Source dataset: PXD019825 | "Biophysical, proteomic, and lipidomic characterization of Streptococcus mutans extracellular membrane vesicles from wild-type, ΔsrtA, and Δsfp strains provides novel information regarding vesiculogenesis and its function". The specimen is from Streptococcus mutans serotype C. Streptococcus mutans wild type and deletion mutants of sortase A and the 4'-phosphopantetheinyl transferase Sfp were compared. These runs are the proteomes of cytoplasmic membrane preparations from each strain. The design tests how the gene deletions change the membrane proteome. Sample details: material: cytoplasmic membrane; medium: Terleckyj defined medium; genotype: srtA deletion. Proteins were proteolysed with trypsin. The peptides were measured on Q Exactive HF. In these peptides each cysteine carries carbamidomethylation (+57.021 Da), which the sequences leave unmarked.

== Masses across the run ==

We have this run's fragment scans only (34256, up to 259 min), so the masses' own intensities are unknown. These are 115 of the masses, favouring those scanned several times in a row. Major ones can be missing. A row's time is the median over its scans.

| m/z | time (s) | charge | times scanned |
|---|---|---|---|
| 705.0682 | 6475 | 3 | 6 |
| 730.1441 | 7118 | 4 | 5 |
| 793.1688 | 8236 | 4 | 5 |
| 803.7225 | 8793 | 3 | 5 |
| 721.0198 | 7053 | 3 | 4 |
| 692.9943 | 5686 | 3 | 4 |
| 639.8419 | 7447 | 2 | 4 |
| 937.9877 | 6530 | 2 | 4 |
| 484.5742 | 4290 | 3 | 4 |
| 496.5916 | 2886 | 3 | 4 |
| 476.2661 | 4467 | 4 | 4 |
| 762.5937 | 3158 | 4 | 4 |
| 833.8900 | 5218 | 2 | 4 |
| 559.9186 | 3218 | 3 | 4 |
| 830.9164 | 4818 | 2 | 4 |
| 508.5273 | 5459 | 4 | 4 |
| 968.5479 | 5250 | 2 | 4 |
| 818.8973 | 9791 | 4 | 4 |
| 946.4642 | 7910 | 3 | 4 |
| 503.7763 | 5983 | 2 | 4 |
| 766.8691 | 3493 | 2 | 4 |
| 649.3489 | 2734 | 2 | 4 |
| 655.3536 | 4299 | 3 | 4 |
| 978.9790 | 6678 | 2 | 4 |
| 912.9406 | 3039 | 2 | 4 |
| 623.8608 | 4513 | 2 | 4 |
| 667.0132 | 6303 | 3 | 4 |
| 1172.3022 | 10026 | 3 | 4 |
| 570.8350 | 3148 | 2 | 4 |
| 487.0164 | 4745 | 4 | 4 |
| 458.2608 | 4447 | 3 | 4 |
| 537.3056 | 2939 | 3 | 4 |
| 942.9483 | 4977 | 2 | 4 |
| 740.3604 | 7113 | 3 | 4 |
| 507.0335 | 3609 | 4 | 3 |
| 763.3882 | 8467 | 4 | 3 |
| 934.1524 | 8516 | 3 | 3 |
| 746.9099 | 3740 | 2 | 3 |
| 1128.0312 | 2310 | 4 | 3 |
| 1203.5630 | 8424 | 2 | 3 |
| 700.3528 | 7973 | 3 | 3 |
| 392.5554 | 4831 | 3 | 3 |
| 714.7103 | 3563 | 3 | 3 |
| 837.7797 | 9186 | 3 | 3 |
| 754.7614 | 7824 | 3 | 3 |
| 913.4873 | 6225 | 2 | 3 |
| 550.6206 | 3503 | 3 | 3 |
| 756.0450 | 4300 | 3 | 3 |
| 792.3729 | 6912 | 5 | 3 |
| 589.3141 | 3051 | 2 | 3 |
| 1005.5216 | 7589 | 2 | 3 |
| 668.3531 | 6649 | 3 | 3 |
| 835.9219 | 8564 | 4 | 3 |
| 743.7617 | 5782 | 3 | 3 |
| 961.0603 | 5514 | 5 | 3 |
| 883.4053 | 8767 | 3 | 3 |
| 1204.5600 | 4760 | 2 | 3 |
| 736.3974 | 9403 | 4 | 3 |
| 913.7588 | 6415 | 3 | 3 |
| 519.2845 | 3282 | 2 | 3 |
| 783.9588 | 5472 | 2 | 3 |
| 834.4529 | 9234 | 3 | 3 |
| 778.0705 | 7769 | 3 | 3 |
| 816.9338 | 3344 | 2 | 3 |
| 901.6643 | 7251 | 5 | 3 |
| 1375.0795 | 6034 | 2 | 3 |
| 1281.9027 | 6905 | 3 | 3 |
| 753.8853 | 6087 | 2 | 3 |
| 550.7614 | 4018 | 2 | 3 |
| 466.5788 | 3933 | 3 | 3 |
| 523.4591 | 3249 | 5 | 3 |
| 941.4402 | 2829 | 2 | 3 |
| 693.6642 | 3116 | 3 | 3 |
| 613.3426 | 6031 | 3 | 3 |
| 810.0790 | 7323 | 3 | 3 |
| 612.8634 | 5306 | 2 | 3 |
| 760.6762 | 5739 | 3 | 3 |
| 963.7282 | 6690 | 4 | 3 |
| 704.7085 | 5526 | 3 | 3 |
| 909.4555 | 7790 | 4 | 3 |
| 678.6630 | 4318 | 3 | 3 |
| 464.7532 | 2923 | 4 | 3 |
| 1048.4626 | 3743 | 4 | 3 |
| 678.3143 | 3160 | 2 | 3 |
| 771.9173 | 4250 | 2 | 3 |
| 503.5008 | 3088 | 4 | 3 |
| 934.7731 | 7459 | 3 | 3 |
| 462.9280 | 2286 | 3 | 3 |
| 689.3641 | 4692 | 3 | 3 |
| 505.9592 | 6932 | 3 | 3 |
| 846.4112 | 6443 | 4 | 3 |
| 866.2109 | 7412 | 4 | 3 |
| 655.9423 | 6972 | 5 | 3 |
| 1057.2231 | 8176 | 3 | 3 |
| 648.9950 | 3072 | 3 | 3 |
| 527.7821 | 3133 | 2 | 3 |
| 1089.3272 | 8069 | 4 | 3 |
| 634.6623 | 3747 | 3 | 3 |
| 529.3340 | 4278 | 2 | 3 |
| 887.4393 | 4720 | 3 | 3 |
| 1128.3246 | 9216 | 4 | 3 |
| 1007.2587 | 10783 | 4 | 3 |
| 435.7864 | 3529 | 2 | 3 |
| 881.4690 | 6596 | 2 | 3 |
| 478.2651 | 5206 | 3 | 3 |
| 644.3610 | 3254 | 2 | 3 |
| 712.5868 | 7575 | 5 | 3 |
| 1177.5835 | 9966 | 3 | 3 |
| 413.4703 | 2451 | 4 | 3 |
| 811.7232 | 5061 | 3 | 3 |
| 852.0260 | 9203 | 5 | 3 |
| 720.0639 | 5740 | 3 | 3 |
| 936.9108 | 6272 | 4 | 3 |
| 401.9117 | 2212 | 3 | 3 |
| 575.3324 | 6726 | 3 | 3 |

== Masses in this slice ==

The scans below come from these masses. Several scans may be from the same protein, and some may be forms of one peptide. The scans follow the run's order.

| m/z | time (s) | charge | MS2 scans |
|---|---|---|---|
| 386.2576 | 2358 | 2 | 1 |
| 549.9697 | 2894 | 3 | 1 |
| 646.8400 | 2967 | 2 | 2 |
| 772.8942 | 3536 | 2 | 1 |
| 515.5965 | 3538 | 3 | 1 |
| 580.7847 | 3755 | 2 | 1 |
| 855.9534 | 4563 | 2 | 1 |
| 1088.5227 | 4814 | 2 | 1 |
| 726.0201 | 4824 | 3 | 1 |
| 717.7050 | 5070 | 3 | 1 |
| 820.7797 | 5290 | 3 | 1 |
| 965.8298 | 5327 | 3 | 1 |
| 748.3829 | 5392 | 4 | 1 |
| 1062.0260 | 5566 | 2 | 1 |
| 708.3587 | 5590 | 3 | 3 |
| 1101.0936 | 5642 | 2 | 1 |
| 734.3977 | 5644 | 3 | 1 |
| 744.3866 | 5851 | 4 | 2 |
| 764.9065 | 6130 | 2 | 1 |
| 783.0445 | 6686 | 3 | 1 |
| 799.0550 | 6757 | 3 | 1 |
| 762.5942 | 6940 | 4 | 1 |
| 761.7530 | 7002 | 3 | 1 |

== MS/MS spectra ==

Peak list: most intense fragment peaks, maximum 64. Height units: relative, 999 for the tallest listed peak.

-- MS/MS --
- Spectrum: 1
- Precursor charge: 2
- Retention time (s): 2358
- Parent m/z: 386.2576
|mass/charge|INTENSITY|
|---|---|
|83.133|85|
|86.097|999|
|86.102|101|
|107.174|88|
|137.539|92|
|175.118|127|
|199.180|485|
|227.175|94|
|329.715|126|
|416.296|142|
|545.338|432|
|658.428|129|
Ion assignments: 545.338 [y_5] | 658.428 [y_6 +I] | 329.715 [y_6^2] | 227.175 [b_2 +LI] | 199.180 [a_2] | 86.097 [L/I immonium]
Interpretation: LIQKAAK - 90%

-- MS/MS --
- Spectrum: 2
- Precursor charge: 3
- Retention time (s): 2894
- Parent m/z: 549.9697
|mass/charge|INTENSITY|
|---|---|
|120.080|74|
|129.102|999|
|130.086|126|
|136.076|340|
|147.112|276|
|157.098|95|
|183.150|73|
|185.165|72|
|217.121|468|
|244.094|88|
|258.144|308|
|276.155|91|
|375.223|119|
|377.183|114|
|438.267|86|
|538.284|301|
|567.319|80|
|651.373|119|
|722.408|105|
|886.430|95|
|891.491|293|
Ion assignments: 147.112 [y_1 +K] | 276.155 [y_2 +E] | 375.223 [y_3 +V] | 538.284 [y_4 +Y] | 651.373 [y_5 +I] | 722.408 [y_6 +A] | 129.102 [y_1-H2O] | 130.086 [y_1-NH3] | 258.144 [y_2-H2O] | 438.267 [b_4-NH3] | 244.094 [int. DQ] | 136.076 [Y immonium]
Interpretation: QVKVEVDQAIYVEK - 90%

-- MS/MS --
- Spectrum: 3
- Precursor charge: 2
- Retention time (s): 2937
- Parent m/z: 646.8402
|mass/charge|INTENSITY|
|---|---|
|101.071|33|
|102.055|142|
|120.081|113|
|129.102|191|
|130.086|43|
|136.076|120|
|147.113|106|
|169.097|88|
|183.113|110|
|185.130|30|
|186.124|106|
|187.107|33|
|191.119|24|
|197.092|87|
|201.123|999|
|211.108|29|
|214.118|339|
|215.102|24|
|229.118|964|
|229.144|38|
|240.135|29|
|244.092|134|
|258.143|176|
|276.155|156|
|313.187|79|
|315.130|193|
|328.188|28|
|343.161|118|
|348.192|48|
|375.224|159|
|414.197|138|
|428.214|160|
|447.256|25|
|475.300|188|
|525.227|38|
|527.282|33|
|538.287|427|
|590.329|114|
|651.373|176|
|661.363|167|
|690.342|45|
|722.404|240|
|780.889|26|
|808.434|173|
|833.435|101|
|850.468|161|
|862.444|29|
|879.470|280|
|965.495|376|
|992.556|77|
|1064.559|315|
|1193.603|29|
Relative to scan 2, the neutral mass is about 355.22 Da lighter. The peaks in common include scan 2's y_1, y_2, y_3, y_4, y_5 and y_6.
Ion assignments: 147.113 [y_1 +K] | 276.155 [y_2 +E] | 375.224 [y_3 +V] | 538.287 [y_4 +Y] | 651.373 [y_5 +I] | 722.404 [y_6 +A] | 850.468 [y_7 +Q] | 965.495 [y_8 +D] | 1064.559 [y_9 +V] | 1193.603 [y_10 +E] | 229.118 [b_2 +VE] | 328.188 [b_3 +V] | 129.102 [y_1-H2O] | 130.086 [y_1-NH3] | 258.143 [y_2-H2O] | 833.435 [y_7-NH3] | 211.108 [b_2-H2O] | 201.123 [a_2] | 185.130 [int. AI] | 187.107 [int. VD-CO] | 215.102 [int. VD] | 244.092 [int. DQ] | 313.187 [int. QAI] | 315.130 [int. DQA] | 343.161 [int. VDQ] | 348.192 [int. AIY] | 414.197 [int. VDQA] | 428.214 [int. DQAI] | 447.256 [int. AIYV] | 101.071 [Q immonium] | 102.055 [E immonium] | 136.076 [Y immonium]
Interpretation: VEVDQAIYVEK - 99%

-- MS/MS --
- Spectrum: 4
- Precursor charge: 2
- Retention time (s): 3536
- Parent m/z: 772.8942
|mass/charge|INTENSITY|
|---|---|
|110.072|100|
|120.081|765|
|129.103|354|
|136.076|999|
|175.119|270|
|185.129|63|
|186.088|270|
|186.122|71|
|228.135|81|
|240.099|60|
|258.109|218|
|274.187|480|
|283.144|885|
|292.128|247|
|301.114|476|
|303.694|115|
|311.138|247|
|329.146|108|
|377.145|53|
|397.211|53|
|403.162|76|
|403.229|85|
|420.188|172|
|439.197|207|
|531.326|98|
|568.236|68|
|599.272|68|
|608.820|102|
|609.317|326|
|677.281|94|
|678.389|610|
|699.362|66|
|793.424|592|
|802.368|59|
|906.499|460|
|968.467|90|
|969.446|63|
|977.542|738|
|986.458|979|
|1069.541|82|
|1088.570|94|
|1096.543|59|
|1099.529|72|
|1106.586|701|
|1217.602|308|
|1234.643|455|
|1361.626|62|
Ion assignments: 175.119 [y_1 +R] | 274.187 [y_2 +V] | 403.229 [y_3 +E] | 531.326 [y_4 +K] | 678.389 [y_5 +F] | 793.424 [y_6 +D] | 397.211 [y_6^2] | 906.499 [y_7 +L] | 977.542 [y_8 +A] | 1106.586 [y_9 +E] | 1234.643 [y_10 +Q] | 699.362 [y_11^2 +Y] | 311.138 [b_2 +FY] | 439.197 [b_3 +Q] | 568.236 [b_4 +E] | 1088.570 [y_9-H2O] | 1217.602 [y_10-NH3] | 608.820 [y_10-H2O^2] | 609.317 [y_10-NH3^2] | 283.144 [a_2] | 185.129 [int. AL] | 240.099 [int. QE-H2O] | 258.109 [int. QE] | 292.128 [int. YQ] | 329.146 [int. QEA] | 120.081 [F immonium] | 136.076 [Y immonium]
Interpretation: FYQEALDFKEVR - 99%

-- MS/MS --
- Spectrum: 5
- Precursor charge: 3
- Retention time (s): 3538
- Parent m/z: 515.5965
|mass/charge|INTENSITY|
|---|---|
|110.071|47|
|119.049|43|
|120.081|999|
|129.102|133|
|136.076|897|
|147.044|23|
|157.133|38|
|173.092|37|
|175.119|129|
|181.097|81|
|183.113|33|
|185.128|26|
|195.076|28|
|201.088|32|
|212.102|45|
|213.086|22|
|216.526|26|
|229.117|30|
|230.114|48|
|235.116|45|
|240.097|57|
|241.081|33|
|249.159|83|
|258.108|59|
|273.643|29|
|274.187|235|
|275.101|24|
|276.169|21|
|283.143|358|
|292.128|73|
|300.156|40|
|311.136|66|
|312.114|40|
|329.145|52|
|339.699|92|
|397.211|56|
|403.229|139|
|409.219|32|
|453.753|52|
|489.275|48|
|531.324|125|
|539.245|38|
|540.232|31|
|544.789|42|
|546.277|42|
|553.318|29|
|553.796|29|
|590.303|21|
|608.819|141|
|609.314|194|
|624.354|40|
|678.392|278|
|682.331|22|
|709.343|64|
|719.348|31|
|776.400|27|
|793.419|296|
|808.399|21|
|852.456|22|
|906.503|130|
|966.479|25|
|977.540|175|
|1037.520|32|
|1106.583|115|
The same neutral mass as scan 4, in a different charge state and at about the same time. Recurring here: that scan's y_3, y_4, y_5, y_6, y_6^2, y_7, y_8 and y_9.
Ion assignments: 175.119 [y_1 +R] | 274.187 [y_2 +V] | 403.229 [y_3 +E] | 531.324 [y_4 +K] | 678.392 [y_5 +F] | 339.699 [y_5^2] | 793.419 [y_6 +D] | 397.211 [y_6^2] | 906.503 [y_7 +L] | 453.753 [y_7^2] | 977.540 [y_8 +A] | 489.275 [y_8^2] | 1106.583 [y_9 +E] | 553.796 [y_9^2] | 311.136 [b_2 +FY] | 544.789 [y_9-H2O^2] | 608.819 [y_10-H2O^2] | 609.314 [y_10-NH3^2] | 283.143 [a_2] | 157.133 [int. AL-CO] | 173.092 [int. EA-CO] | 185.128 [int. AL] | 201.088 [int. EA] | 229.117 [int. LD] | 230.114 [int. QE-CO] | 240.097 [int. QE-H2O] | 258.108 [int. QE] | 276.169 [int. FK] | 292.128 [int. YQ] | 300.156 [int. ALD] | 329.145 [int. QEA] | 120.081 [F immonium] | 136.076 [Y immonium]
Interpretation: FYQEALDFKEVR - 99%
Probably co-isolated: YIEDPHTAVASAVYHAYR [z=4] - 409.219 [y_3] | 546.277 [y_4] | 709.343 [y_5] | 966.479 [y_8] | 1037.520 [y_9]

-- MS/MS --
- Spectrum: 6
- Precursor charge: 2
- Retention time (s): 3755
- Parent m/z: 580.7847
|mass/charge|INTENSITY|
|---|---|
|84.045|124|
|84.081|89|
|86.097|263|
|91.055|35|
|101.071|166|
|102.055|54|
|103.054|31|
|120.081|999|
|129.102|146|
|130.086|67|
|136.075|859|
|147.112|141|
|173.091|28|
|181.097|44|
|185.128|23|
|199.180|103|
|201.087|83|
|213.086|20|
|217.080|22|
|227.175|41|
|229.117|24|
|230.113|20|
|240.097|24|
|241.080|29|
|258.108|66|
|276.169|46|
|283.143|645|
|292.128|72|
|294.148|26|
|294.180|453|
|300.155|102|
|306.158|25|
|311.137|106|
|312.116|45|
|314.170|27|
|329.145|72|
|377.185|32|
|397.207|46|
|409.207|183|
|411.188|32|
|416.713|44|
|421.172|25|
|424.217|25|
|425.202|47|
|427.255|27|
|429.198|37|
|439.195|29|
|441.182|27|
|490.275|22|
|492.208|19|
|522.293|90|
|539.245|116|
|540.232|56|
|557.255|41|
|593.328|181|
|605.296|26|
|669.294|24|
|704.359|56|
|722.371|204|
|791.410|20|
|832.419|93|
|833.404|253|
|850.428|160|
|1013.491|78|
Relative to scan 5, this peptide measures about 384.21 Da lighter. Shared peaks include that scan's b_2. Moved by the same mass: scan 5's y_4 to 147.112 (y_1 here), y_5 to 294.180 (y_2 here), y_6 to 409.207 (y_3 here), y_7 to 522.293 (y_4 here), y_8 to 593.328 (y_5 here).
Ion assignments: 147.112 [y_1 +K] | 294.180 [y_2 +F] | 409.207 [y_3 +D] | 522.293 [y_4 +L] | 593.328 [y_5 +A] | 722.371 [y_6 +E] | 850.428 [y_7 +Q] | 1013.491 [y_8 +Y] | 311.137 [b_2 +FY] | 439.195 [b_3 +Q] | 129.102 [y_1-H2O] | 130.086 [y_1-NH3] | 276.169 [y_2-H2O] | 704.359 [y_6-H2O] | 832.419 [y_7-H2O] | 833.404 [y_7-NH3] | 416.713 [y_7-H2O^2] | 283.143 [a_2] | 173.091 [int. EA-CO] | 185.128 [int. AL] | 201.087 [int. EA] | 229.117 [int. LD] | 230.113 [int. QE-CO] | 240.097 [int. QE-H2O] | 258.108 [int. QE] | 292.128 [int. YQ] | 300.155 [int. ALD] | 314.170 [int. EAL] | 329.145 [int. QEA] | 421.172 [int. YQE] | 429.198 [int. EALD] | 492.208 [int. YQEA] | 84.045 [E-H2O immonium] | 84.081 [K-NH3 immonium] | 86.097 [L/I immonium] | 101.071 [Q immonium] | 102.055 [E immonium] | 120.081 [F immonium] | 136.075 [Y immonium]
Interpretation: FYQEALDFK - 99%

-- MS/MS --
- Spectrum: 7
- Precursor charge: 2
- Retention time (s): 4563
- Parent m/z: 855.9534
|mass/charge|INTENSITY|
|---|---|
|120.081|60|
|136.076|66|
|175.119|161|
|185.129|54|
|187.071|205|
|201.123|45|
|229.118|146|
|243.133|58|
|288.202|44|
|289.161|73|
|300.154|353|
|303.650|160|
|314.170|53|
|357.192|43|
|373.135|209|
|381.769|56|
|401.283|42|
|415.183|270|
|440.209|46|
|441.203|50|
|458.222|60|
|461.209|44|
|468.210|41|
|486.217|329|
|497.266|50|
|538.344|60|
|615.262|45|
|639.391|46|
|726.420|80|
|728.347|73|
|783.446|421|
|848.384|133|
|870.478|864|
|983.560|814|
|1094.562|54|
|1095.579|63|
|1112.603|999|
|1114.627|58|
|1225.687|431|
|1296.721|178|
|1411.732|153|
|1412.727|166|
Ion assignments: 175.119 [y_1 +R] | 288.202 [y_2 +L] | 401.283 [y_3 +L] | 538.344 [y_4 +H] | 639.391 [y_5 +T] | 726.420 [y_6 +S] | 783.446 [y_7 +G] | 870.478 [y_8 +S] | 983.560 [y_9 +L] | 1112.603 [y_10 +E] | 1225.687 [y_11 +L] | 1296.721 [y_12 +A] | 187.071 [b_2 +AD] | 300.154 [b_3 +I] | 415.183 [b_4 +D] | 486.217 [b_5 +A] | 728.347 [b_7 +LE] | 1095.579 [y_10-NH3] | 468.210 [b_5-H2O] | 458.222 [a_5] | 185.129 [int. AL] | 201.123 [int. LS] | 229.118 [int. DI] | 243.133 [int. LE] | 314.170 [int. ALE]
Interpretation: ADIDALELSGSTHLLR - 99%

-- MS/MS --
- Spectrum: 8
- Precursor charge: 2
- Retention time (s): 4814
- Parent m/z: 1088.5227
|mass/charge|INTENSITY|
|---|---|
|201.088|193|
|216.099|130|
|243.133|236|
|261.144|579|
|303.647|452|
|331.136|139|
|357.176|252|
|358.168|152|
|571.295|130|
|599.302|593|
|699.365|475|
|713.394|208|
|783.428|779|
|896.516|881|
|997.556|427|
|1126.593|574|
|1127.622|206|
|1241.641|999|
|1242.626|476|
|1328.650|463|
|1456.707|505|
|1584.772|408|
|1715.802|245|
Ion assignments: 261.144 [y_2 +LE] | 783.428 [b_7] | 896.516 [b_8 +I] | 997.556 [b_9 +T] | 1126.593 [b_10 +E] | 1241.641 [b_11 +D] | 1328.650 [b_12 +S] | 1456.707 [b_13 +Q] | 1584.772 [b_14 +Q] | 1715.802 [b_15 +M] | 243.133 [y_2-H2O]
Interpretation: IVIRDGEITEDSQQMAELE - 99%

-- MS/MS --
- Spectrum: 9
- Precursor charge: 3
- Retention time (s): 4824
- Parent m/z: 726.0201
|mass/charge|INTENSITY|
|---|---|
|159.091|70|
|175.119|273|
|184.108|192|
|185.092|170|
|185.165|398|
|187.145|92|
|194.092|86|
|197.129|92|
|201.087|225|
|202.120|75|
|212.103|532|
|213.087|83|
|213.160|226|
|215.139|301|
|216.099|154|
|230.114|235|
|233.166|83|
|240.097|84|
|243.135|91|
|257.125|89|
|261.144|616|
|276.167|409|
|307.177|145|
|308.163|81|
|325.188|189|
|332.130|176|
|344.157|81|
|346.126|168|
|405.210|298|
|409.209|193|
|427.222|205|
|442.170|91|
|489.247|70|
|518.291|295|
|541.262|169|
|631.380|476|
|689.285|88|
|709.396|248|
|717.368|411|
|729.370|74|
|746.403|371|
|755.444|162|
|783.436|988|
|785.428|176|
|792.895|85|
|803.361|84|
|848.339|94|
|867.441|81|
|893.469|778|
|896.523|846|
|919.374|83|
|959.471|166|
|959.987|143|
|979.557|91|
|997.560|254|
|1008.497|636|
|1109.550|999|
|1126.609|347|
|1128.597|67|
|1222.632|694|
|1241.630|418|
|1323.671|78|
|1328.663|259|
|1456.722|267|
Same neutral mass as scan 8, at another charge and at about the same time. Recurring here: that scan's b_7, b_8, b_9, b_10, b_11, b_12, b_13 and y_2.
Ion assignments: 261.144 [y_2 +LE] | 213.160 [b_2 +IV] | 783.436 [b_7] | 896.523 [b_8 +I] | 997.560 [b_9 +T] | 1126.609 [b_10 +E] | 1241.630 [b_11 +D] | 1328.663 [b_12 +S] | 1456.722 [b_13 +Q] | 792.895 [b_14^2 +Q] | 243.135 [y_2-H2O] | 233.166 [b_4-NH3^2] | 979.557 [b_9-H2O] | 185.165 [a_2] | 755.444 [a_7] | 344.157 [int. SQQ] | 346.126 [int. TED]
Interpretation: IVIRDGEITEDSQQMAELE - 99%

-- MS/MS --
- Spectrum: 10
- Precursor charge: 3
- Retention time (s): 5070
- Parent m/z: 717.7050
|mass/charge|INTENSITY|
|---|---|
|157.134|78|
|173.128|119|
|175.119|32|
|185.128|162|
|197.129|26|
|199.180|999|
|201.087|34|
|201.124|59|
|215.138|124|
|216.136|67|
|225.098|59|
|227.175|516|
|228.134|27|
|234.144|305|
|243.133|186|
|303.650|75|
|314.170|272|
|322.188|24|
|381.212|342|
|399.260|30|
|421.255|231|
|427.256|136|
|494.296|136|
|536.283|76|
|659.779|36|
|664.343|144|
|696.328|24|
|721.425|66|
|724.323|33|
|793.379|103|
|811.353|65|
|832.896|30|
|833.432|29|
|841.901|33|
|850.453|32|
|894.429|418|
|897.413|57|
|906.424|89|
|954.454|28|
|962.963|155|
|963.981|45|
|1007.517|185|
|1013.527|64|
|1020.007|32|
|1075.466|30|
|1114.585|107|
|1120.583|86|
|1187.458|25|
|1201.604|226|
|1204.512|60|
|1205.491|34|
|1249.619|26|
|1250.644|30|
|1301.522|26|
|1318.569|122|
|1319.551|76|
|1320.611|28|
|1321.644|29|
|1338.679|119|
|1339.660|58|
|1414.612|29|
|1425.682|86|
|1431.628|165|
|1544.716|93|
Ion assignments: 234.144 [y_2 +SK] | 381.212 [y_3 +F] | 494.296 [y_4 +L] | 721.425 [y_6 +NL] | 1013.527 [y_8 +YE] | 1114.585 [y_9 +T] | 1201.604 [y_10 +S] | 1338.679 [y_11 +H] | 1425.682 [y_12 +S] | 841.901 [y_14^2 +EQ] | 906.424 [y_15^2 +E] | 962.963 [y_16^2 +L] | 227.175 [b_2 +LL] | 1544.716 [b_13] | 216.136 [y_2-H2O] | 833.432 [y_7-NH3] | 1321.644 [y_11-NH3] | 832.896 [y_14-H2O^2] | 897.413 [y_15-H2O^2] | 954.454 [y_16-NH3^2] | 199.180 [a_2] | 215.138 [int. LE-CO] | 225.098 [int. SH] | 228.134 [int. NL] | 243.133 [int. LE]
Interpretation: LLLEEQSHSTYENLLFSK - 99%

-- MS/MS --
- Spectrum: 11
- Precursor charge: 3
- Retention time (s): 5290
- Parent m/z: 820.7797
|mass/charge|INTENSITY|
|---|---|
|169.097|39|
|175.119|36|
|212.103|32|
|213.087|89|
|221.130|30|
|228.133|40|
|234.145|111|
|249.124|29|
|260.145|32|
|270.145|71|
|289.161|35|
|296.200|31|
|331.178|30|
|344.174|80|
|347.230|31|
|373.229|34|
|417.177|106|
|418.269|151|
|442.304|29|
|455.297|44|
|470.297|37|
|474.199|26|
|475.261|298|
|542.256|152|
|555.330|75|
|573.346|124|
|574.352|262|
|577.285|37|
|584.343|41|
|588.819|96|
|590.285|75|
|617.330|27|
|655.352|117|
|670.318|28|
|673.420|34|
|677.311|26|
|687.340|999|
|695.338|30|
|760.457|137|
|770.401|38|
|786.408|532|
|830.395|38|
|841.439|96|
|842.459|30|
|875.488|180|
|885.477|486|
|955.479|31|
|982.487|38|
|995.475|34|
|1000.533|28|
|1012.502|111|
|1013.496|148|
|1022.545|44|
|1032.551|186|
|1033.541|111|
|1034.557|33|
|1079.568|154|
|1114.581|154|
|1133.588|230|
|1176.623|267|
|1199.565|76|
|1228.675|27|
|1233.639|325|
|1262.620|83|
Ion assignments: 234.145 [y_2 +SK] | 347.230 [y_3 +L] | 418.269 [y_4 +A] | 574.352 [y_6 +GV] | 673.420 [y_7 +V] | 760.457 [y_8 +S] | 875.488 [y_9 +D] | 1022.545 [y_10 +F] | 1079.568 [y_11 +G] | 1176.623 [y_12 +P] | 588.819 [y_12^2] | 1233.639 [y_13 +G] | 617.330 [y_13^2] | 260.145 [b_2 +MK] | 373.229 [b_3 +I] | 573.346 [b_5 +TV] | 1000.533 [b_10] | 1114.581 [b_11 +N] | 555.330 [b_5-H2O] | 212.103 [int. GPG] | 228.133 [int. GVA] | 270.145 [int. PAT] | 417.177 [int. PGFD] | 442.304 [int. KITV] | 542.256 [int. PATSAN]
Interpretation: MKITVPATSANIGPGFDSVGVALSK - 99%

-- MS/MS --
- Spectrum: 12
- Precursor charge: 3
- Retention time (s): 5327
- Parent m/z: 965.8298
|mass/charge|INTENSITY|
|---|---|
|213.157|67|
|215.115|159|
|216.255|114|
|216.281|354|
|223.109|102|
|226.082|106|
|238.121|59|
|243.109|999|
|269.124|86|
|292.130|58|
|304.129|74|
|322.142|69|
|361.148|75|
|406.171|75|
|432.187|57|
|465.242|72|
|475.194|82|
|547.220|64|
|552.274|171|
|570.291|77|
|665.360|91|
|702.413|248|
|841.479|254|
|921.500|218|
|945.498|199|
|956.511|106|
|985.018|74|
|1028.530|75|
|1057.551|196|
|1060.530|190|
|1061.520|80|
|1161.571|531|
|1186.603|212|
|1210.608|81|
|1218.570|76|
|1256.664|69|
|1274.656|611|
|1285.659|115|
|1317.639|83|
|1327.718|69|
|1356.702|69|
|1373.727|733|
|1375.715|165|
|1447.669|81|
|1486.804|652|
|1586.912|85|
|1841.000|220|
Ion assignments: 702.413 [y_6] | 945.498 [y_8 +QD] | 1060.530 [y_9 +D] | 1161.571 [y_10 +T] | 1274.656 [y_11 +L] | 1373.727 [y_12 +V] | 1486.804 [y_13 +I] | 1841.000 [y_17] | 956.511 [y_18^2 +A] | 985.018 [y_19^2 +G] | 243.109 [b_3 +NGA] | 406.171 [b_4 +Y] | 1356.702 [y_12-NH3] | 226.082 [b_3-NH3] | 547.220 [b_6-NH3] | 215.115 [a_3] | 213.157 [int. VI] | 292.130 [int. GAY]
Interpretation: NGAYASYLSGAGPTVIVLTDQDKADQIK - 90%

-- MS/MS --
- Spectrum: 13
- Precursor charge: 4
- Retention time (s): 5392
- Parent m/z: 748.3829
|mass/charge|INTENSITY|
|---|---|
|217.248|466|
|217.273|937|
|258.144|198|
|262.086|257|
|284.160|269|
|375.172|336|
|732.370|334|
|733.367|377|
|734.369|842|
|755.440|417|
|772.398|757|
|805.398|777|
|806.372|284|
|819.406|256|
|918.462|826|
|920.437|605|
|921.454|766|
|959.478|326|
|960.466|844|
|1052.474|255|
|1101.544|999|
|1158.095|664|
Ion assignments: 805.398 [y_7] | 1101.544 [y_20^2] | 1158.095 [y_21^2 +I] | 772.398 [y_21^3] | 258.144 [y_2-H2O] | 284.160 [b_3-H2O] | 959.478 [b_18-H2O^2]
Interpretation: STLM[Oxidation]NIIGLLDRPSSGTYHLSQQSVEK - 60%

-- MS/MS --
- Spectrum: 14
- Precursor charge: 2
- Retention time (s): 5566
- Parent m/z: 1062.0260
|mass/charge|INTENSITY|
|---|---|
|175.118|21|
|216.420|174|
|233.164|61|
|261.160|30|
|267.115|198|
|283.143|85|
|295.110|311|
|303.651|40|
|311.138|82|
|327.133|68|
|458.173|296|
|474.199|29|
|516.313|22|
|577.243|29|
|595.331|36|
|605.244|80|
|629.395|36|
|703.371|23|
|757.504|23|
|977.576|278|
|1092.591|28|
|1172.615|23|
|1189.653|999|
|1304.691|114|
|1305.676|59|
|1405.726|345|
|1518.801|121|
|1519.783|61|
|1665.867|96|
Ion assignments: 175.118 [y_1 +R] | 516.313 [y_4 +EVI] | 629.395 [y_5 +I] | 977.576 [y_8 +GYK] | 1092.591 [y_9 +D] | 1189.653 [y_10 +P] | 595.331 [y_10^2] | 1304.691 [y_11 +D] | 1405.726 [y_12 +T] | 703.371 [y_12^2] | 1518.801 [y_13 +I] | 1665.867 [y_14 +F] | 295.110 [b_2 +MY] | 458.173 [b_3 +Y] | 605.244 [b_4 +F] | 267.115 [a_2] | 577.243 [a_4] | 233.164 [int. FI-CO] | 261.160 [int. FI] | 283.143 [int. YF-CO] | 311.138 [int. YF] | 327.133 [int. YY] | 474.199 [int. YYF]
Interpretation: MYYFITDPDGYKIEVIR - 99%

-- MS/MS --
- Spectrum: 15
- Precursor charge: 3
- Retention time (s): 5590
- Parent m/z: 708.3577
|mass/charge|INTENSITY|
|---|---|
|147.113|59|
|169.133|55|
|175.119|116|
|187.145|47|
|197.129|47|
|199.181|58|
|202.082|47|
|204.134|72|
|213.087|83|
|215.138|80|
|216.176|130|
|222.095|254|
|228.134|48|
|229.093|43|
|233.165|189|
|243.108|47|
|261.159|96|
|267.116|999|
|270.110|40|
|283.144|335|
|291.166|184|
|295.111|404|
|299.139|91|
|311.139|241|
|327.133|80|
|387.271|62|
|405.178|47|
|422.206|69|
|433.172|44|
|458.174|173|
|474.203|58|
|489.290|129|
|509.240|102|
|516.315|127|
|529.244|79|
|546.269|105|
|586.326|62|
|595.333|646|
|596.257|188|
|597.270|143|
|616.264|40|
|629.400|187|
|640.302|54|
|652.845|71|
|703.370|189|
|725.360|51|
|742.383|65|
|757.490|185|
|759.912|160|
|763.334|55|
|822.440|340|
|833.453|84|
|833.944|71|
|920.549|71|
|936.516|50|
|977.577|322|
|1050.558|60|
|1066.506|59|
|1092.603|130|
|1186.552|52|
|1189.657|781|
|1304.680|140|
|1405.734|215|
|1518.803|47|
The same neutral mass as scan 14, at another charge and at about the same time. Recurring here: scan 14's y_8, y_9, y_10, y_10^2, y_11, y_12, y_12^2 and y_13.
Ion assignments: 175.119 [y_1 +R] | 387.271 [y_3 +VI] | 516.315 [y_4 +E] | 629.400 [y_5 +I] | 757.490 [y_6 +K] | 920.549 [y_7 +Y] | 977.577 [y_8 +G] | 489.290 [y_8^2] | 1092.603 [y_9 +D] | 1189.657 [y_10 +P] | 595.333 [y_10^2] | 1304.680 [y_11 +D] | 652.845 [y_11^2] | 1405.734 [y_12 +T] | 703.370 [y_12^2] | 1518.803 [y_13 +I] | 759.912 [y_13^2] | 833.453 [y_14^2 +F] | 295.111 [b_2 +MY] | 458.174 [b_3 +Y] | 586.326 [y_10-H2O^2] | 267.116 [a_2] | 187.145 [int. IT-CO] | 197.129 [int. IT-H2O] | 213.087 [int. DP] | 215.138 [int. IT] | 233.165 [int. FI-CO] | 261.159 [int. FI] | 270.110 [int. PDG] | 283.144 [int. YF-CO] | 299.139 [int. YY-CO] | 311.139 [int. YF] | 327.133 [int. YY] | 433.172 [int. PDGY] | 474.203 [int. YYF]
Interpretation: MYYFITDPDGYKIEVIR - 99%

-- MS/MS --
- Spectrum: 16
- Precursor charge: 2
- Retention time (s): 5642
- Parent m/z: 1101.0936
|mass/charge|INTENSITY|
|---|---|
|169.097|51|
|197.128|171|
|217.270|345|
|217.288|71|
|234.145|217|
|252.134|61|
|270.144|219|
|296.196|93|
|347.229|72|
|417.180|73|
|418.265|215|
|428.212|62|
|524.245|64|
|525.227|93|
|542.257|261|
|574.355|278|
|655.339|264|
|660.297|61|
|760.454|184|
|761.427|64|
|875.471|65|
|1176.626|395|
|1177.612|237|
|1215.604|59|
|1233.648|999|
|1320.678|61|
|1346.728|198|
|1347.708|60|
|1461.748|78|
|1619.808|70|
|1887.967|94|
Relative to scan 11, the neutral mass is about 259.14 Da lighter. Shared peaks include scan 11's y_2, y_3, y_4, y_6, y_8, y_12 and y_13.
Ion assignments: 234.145 [y_2 +SK] | 347.229 [y_3 +L] | 418.265 [y_4 +A] | 574.355 [y_6 +GV] | 760.454 [y_8 +SV] | 1176.626 [y_12] | 1233.648 [y_13 +G] | 1346.728 [y_14 +I] | 1887.967 [y_20] | 197.128 [b_2-H2O] | 296.196 [b_3-H2O] | 169.097 [int. PA] | 252.134 [int. PAT-H2O] | 270.144 [int. PAT] | 428.212 [int. PATSA] | 542.257 [int. PATSAN]
Interpretation: ITVPATSANIGPGFDSVGVALSK - 90%

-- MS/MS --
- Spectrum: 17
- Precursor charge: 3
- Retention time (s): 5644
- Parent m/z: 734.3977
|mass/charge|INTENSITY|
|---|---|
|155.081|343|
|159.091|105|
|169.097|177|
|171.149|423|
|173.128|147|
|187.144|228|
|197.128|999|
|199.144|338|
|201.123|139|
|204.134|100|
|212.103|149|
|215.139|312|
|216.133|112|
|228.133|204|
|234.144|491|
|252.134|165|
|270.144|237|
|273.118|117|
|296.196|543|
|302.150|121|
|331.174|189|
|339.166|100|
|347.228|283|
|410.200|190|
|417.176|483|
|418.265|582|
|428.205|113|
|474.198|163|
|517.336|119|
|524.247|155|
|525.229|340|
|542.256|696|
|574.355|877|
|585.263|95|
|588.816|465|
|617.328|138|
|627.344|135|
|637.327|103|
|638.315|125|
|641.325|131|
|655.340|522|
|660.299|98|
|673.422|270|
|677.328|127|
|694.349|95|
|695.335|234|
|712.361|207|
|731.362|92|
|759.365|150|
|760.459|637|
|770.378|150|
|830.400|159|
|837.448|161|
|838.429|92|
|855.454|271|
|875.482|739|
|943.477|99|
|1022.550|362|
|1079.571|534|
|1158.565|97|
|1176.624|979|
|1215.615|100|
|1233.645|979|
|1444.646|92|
Same neutral mass as scan 16, in a different charge state and at about the same time. Shared peaks include scan 16's y_2, y_3, y_4, y_6, y_8, y_12 and y_13.
Ion assignments: 234.144 [y_2 +SK] | 347.228 [y_3 +L] | 418.265 [y_4 +A] | 517.336 [y_5 +V] | 574.355 [y_6 +G] | 673.422 [y_7 +V] | 760.459 [y_8 +S] | 875.482 [y_9 +D] | 1022.550 [y_10 +F] | 1079.571 [y_11 +G] | 1176.624 [y_12 +P] | 588.816 [y_12^2] | 1233.645 [y_13 +G] | 617.328 [y_13^2] | 215.139 [b_2 +IT] | 855.454 [b_9] | 216.133 [y_2-H2O] | 201.123 [y_4-NH3^2] | 197.128 [b_2-H2O] | 296.196 [b_3-H2O] | 837.448 [b_9-H2O] | 838.429 [b_9-NH3] | 187.144 [a_2] | 155.081 [int. GP] | 169.097 [int. PA] | 212.103 [int. GPG] | 228.133 [int. NI] | 252.134 [int. PAT-H2O] | 270.144 [int. PAT] | 273.118 [int. SAN] | 302.150 [int. PGF] | 417.176 [int. PGFD] | 542.256 [int. PATSAN]
Interpretation: ITVPATSANIGPGFDSVGVALSK - 99%

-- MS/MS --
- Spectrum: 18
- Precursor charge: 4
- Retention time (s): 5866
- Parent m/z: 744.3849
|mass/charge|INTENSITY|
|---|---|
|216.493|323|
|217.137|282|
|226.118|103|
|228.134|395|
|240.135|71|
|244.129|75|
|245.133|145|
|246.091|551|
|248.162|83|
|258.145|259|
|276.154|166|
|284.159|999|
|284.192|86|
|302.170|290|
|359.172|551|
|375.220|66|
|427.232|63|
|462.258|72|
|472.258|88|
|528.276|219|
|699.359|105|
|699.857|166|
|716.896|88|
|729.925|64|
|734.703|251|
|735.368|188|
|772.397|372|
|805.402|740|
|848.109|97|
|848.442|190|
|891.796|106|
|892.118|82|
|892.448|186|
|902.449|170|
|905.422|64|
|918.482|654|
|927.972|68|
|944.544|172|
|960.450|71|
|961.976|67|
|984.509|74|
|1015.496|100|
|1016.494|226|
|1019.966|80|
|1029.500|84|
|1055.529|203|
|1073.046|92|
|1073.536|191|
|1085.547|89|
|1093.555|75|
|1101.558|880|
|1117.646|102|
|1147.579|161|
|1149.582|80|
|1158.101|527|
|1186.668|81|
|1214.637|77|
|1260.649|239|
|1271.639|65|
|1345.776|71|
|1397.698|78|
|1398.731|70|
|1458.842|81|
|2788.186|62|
Ion assignments: 276.154 [y_2 +EK] | 375.220 [y_3 +V] | 462.258 [y_4 +S] | 805.402 [y_7 +SQQ] | 918.482 [y_8 +L] | 1055.529 [y_9 +H] | 528.276 [y_9^2] | 902.449 [y_16^2] | 1016.494 [y_18^2 +LD] | 1073.046 [y_19^2 +L] | 1101.558 [y_20^2 +G] | 734.703 [y_20^3] | 1158.101 [y_21^2 +I] | 772.397 [y_21^3] | 1214.637 [y_22^2 +I] | 848.109 [y_23^3 +N] | 891.796 [y_24^3 +M] | 302.170 [b_3 +STL] | 258.145 [y_2-H2O] | 1149.582 [y_21-NH3^2] | 284.159 [b_3-H2O] | 217.137 [int. LM-CO] | 228.134 [int. NI] | 245.133 [int. LM] | 246.091 [int. MN] | 359.172 [int. LMN] | 472.258 [int. LMNI] | 848.442 [y_23^3 13C]
Interpretation: STLMNIIGLLDRPSSGTYHLSQQSVEK - 99%

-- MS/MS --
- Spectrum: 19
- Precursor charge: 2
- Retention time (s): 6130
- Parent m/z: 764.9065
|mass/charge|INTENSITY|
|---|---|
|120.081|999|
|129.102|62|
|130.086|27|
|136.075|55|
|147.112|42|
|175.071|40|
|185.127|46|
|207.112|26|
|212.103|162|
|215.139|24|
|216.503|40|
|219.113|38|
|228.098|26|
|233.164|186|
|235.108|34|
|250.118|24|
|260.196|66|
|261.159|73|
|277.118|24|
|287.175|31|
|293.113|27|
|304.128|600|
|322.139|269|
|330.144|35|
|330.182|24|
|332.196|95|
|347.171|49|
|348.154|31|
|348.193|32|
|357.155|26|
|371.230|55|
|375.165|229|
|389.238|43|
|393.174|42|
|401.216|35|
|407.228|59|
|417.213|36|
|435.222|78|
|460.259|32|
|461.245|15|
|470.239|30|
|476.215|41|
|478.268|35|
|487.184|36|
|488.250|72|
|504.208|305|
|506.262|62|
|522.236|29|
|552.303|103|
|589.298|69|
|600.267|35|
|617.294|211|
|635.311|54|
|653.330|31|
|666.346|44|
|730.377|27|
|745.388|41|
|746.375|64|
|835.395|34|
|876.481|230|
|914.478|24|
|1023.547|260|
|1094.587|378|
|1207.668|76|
Ion assignments: 147.112 [y_1 +K] | 260.196 [y_2 +L] | 389.238 [y_3 +E] | 552.303 [y_4 +Y] | 666.346 [y_5 +N] | 876.481 [y_7 +IP] | 1023.547 [y_8 +F] | 1094.587 [y_9 +A] | 1207.668 [y_10 +I] | 175.071 [b_2 +SS] | 322.139 [b_3 +F] | 435.222 [b_4 +I] | 506.262 [b_5 +A] | 653.330 [b_6 +F] | 129.102 [y_1-H2O] | 130.086 [y_1-NH3] | 371.230 [y_3-H2O] | 745.388 [y_6-H2O] | 746.375 [y_6-NH3] | 304.128 [b_3-H2O] | 417.213 [b_4-H2O] | 488.250 [b_5-H2O] | 635.311 [b_6-H2O] | 407.228 [a_4] | 478.268 [a_5] | 185.127 [int. IA] | 207.112 [int. SF-CO] | 212.103 [int. PN] | 219.113 [int. AF] | 233.164 [int. FI-CO] | 235.108 [int. SF] | 261.159 [int. FI] | 293.113 [int. YE] | 330.182 [int. SFI-H2O] | 332.196 [int. FIA] | 348.193 [int. SFI] | 375.165 [int. PNY] | 504.208 [int. PNYE] | 617.294 [int. PNYEL] | 120.081 [F immonium] | 136.075 [Y immonium]
Interpretation: SSFIAFIPNYELK - 99%

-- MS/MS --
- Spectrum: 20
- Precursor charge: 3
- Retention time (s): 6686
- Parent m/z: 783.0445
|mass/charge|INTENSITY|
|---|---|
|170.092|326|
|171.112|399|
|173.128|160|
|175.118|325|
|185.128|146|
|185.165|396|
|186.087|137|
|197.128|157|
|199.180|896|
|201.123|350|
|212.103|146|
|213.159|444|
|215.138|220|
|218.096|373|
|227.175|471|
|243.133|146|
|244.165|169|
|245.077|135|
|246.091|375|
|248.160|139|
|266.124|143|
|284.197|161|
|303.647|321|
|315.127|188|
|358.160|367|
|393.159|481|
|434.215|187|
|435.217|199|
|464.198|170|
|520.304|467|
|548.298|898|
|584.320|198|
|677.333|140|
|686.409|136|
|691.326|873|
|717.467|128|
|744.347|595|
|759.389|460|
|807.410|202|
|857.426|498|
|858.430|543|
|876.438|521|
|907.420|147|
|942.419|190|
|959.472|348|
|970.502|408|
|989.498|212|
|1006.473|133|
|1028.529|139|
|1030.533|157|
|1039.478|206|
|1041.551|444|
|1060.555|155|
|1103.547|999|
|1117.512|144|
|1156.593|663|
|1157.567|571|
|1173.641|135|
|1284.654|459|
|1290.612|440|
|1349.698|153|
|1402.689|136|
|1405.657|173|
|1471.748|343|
Ion assignments: 175.118 [y_1 +R] | 584.320 [y_4 +FYV] | 744.347 [y_5 +C] | 857.426 [y_6 +L] | 970.502 [y_7 +L] | 1041.551 [y_8 +A] | 1156.593 [y_9 +D] | 1284.654 [y_10 +K] | 171.112 [b_2 +IG] | 858.430 [y_6 13C]
Interpretation: IGVTCTDEWKDALLCFYVR selected as M+1 - 99%

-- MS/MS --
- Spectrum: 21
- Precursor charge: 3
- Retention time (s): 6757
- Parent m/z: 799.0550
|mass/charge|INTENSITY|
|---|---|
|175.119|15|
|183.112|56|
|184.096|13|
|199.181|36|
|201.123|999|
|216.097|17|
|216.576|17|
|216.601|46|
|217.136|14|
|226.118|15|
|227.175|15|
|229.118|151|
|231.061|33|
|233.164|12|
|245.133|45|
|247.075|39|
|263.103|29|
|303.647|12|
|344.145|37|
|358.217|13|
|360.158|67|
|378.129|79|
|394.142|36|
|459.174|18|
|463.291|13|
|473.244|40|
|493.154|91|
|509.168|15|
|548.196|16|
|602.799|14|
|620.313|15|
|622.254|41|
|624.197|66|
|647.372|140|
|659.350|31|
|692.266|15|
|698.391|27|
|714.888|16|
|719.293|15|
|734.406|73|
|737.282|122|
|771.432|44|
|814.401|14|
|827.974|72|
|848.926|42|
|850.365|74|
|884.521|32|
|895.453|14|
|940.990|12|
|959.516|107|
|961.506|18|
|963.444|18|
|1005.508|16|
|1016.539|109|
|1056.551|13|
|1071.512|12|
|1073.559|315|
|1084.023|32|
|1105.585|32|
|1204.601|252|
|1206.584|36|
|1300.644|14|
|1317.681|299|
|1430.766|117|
Ion assignments: 463.291 [y_4] | 647.372 [y_6 +PS] | 734.406 [y_7 +S] | 959.516 [y_9 +PQ] | 1016.539 [y_10 +G] | 1073.559 [y_11 +G] | 1204.601 [y_12 +M] | 602.799 [y_12^2] | 1317.681 [y_13 +L] | 659.350 [y_13^2] | 1430.766 [y_14 +I] | 1084.023 [y_20^2] | 229.118 [b_2 +DI] | 344.145 [b_3 +D] | 459.174 [b_4 +D] | 1300.644 [y_13-NH3] | 201.123 [a_2] | 199.181 [int. LI-CO] | 216.097 [int. QS] | 217.136 [int. ML-CO] | 226.118 [int. PQ] | 227.175 [int. LI] | 231.061 [int. DD] | 245.133 [int. ML] | 247.075 [int. DM] | 263.103 [int. DF] | 358.217 [int. MLI] | 360.158 [int. DML] | 378.129 [int. DDF] | 394.142 [int. FDM] | 473.244 [int. DMLI] | 493.154 [int. DDFD] | 509.168 [int. DFDM]
Interpretation: DIDDFDMLILMGGPQSPSSTKK - 99%

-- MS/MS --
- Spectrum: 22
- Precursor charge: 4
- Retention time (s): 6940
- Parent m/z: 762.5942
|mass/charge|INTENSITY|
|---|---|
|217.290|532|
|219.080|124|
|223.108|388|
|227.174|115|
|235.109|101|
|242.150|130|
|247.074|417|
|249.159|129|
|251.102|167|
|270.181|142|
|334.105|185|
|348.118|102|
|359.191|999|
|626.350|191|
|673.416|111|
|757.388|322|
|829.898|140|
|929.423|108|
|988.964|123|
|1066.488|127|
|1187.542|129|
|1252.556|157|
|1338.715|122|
Ion assignments: 359.191 [y_3 +PDK] | 626.350 [y_6 +PGL] | 757.388 [y_7 +M] | 929.423 [y_9 +GD] | 1066.488 [y_10 +H] | 1252.556 [y_11 +W] | 829.898 [y_15^2] | 247.074 [b_2 +MD] | 334.105 [b_3 +S] | 219.080 [a_2] | 223.108 [int. SY-CO] | 227.174 [int. LL] | 235.109 [int. FS] | 251.102 [int. SY] | 270.181 [int. LVG]
Interpretation: MDSYLSDFSDDLLVGHWHGDMPGLPDK - 90%

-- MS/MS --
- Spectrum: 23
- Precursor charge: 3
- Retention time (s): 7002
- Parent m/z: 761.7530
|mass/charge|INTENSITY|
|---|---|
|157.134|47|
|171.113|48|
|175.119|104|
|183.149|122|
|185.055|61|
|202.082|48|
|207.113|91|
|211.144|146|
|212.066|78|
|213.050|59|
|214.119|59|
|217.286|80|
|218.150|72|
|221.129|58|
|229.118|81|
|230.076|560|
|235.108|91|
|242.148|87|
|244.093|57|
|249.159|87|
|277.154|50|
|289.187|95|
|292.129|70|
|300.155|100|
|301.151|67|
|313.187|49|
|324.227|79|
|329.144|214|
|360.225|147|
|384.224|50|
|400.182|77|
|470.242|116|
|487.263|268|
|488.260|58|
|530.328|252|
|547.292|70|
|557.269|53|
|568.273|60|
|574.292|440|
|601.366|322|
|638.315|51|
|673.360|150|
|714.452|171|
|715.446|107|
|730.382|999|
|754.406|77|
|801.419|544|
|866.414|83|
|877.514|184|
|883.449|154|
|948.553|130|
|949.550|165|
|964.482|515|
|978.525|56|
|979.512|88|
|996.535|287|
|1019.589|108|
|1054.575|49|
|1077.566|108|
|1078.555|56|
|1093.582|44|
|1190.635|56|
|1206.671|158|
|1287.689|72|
Ion assignments: 175.119 [y_1 +R] | 487.263 [y_4 +PSQ] | 574.292 [y_5 +S] | 673.360 [y_6 +V] | 730.382 [y_7 +G] | 801.419 [y_8 +A] | 964.482 [y_9 +Y] | 1077.566 [y_10 +I] | 1287.689 [y_12 +PL] | 229.118 [b_2 +LD] | 300.155 [b_3 +A] | 754.406 [b_7] | 883.449 [b_8 +E] | 996.535 [b_9 +L] | 1093.582 [b_10 +P] | 1206.671 [b_11 +L] | 557.269 [y_5-NH3] | 638.315 [b_6-NH3] | 866.414 [b_8-NH3] | 978.525 [b_9-H2O] | 979.512 [b_9-NH3] | 183.149 [int. LP-CO] | 207.113 [int. YA-CO] | 211.144 [int. LP] | 214.119 [int. NV] | 235.108 [int. YA] | 242.148 [int. LQ] | 249.159 [int. IY-CO] | 277.154 [int. IY] | 292.129 [int. YAG] | 313.187 [int. ALQ] | 324.227 [int. LPL] | 400.182 [int. SPSQ]
Interpretation: LDALQNVELPLIYAGVSPSQR - 99%
Probably co-isolated: NNVASVTFADNEAAYLAGIAAAK [z=3] - 218.150 [y_2] | 289.187 [y_3] | 360.225 [y_4] | 530.328 [y_6] | 601.366 [y_7] | 714.452 [y_8] | 877.514 [y_9] | 948.553 [y_10] | 1019.589 [y_11]

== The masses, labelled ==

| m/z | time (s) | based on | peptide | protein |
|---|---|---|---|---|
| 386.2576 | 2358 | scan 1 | LIQKAAK | Glutamine amidotransferase domain-containing protein (Q8DTU5) |
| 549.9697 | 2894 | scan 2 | QVKVEVDQAIYVEK | rplU |
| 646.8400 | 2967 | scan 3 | VEVDQAIYVEK | rplU |
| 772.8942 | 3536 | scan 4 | FYQEALDFKEVR | lguL |
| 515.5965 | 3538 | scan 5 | FYQEALDFKEVR | lguL |
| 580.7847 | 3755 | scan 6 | FYQEALDFK | lguL |
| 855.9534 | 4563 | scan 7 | ADIDALELSGSTHLLR | thrB |
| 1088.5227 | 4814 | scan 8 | IVIRDGEITEDSQQMAELE | ABC transporter ATP-binding protein (A0AAX1K4E5) |
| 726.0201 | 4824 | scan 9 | IVIRDGEITEDSQQMAELE | ABC transporter ATP-binding protein (A0AAX1K4E5) |
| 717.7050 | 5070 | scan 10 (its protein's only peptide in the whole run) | LLLEEQSHSTYENLLFSK | YdcF family protein (A0AAX1K0R5) (rests on one peptide) |
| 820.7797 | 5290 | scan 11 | MKITVPATSANIGPGFDSVGVALSK | thrB |
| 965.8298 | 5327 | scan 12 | NGAYASYLSGAGPTVIVLTDQDKADQIK | thrB |
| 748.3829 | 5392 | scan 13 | STLM[Oxidation]NIIGLLDRPSSGTYHLSQQSVEK (uncertain) | ABC transporter ATP-binding protein (A0AAX1K4E5), if the peptide is right |
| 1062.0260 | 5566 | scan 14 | MYYFITDPDGYKIEVIR | lguL |
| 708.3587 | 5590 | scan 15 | MYYFITDPDGYKIEVIR | lguL |
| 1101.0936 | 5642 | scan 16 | ITVPATSANIGPGFDSVGVALSK | thrB |
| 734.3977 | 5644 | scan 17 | ITVPATSANIGPGFDSVGVALSK | thrB |
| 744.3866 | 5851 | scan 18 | STLMNIIGLLDRPSSGTYHLSQQSVEK | ABC transporter ATP-binding protein (A0AAX1K4E5) |
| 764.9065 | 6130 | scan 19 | SSFIAFIPNYELK | thrB |
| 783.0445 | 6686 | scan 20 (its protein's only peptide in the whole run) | IGVTCTDEWKDALLCFYVR selected as M+1 | Putative 3-methyladenine DNA glycosylase (A0AAX1K203) (rests on one peptide) |
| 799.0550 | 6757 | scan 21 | DIDDFDMLILMGGPQSPSSTKK | Glutamine amidotransferase domain-containing protein (Q8DTU5) |
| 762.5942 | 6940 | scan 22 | MDSYLSDFSDDLLVGHWHGDMPGLPDK | Glutamine amidotransferase domain-containing protein (Q8DTU5) |
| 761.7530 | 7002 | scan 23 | LDALQNVELPLIYAGVSPSQR | ABC transporter ATP-binding protein (A0AAX1K4E5) |

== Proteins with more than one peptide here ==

- Scans 1, 21 and 22: 3 peptides of Glutamine amidotransferase domain-containing protein (SMU_1228c, Q8DTU5). These scans cover residues 42-63, 76-82 and 126-152 of its 236 residues.
- Scans 2 and 3: 2 peptides of Large ribosomal subunit protein bL21 (rplU, Q8DUQ6). These scans cover residues 13-26 of its 104 residues.
- Scans 4, 5, 6, 14 and 15: 3 peptides of Aldoketomutase (lguL, Q8DSZ8). These scans cover residues 19-30 and 107-123 of its 130 residues.
- Scans 7, 11, 12, 16, 17 and 19: 5 peptides of Homoserine kinase (thrB, Q8DUG4). These scans cover residues 1-25, 152-164 and 234-277 of its 288 residues.
- Scans 8, 9, 18 and 23: 3 peptides of ABC transporter ATP-binding protein (IGS65_003820, A0AAX1K4E5). These scans cover residues 51-77, 104-124 and 217-235 of its 235 residues. Scan 13 may belong here too.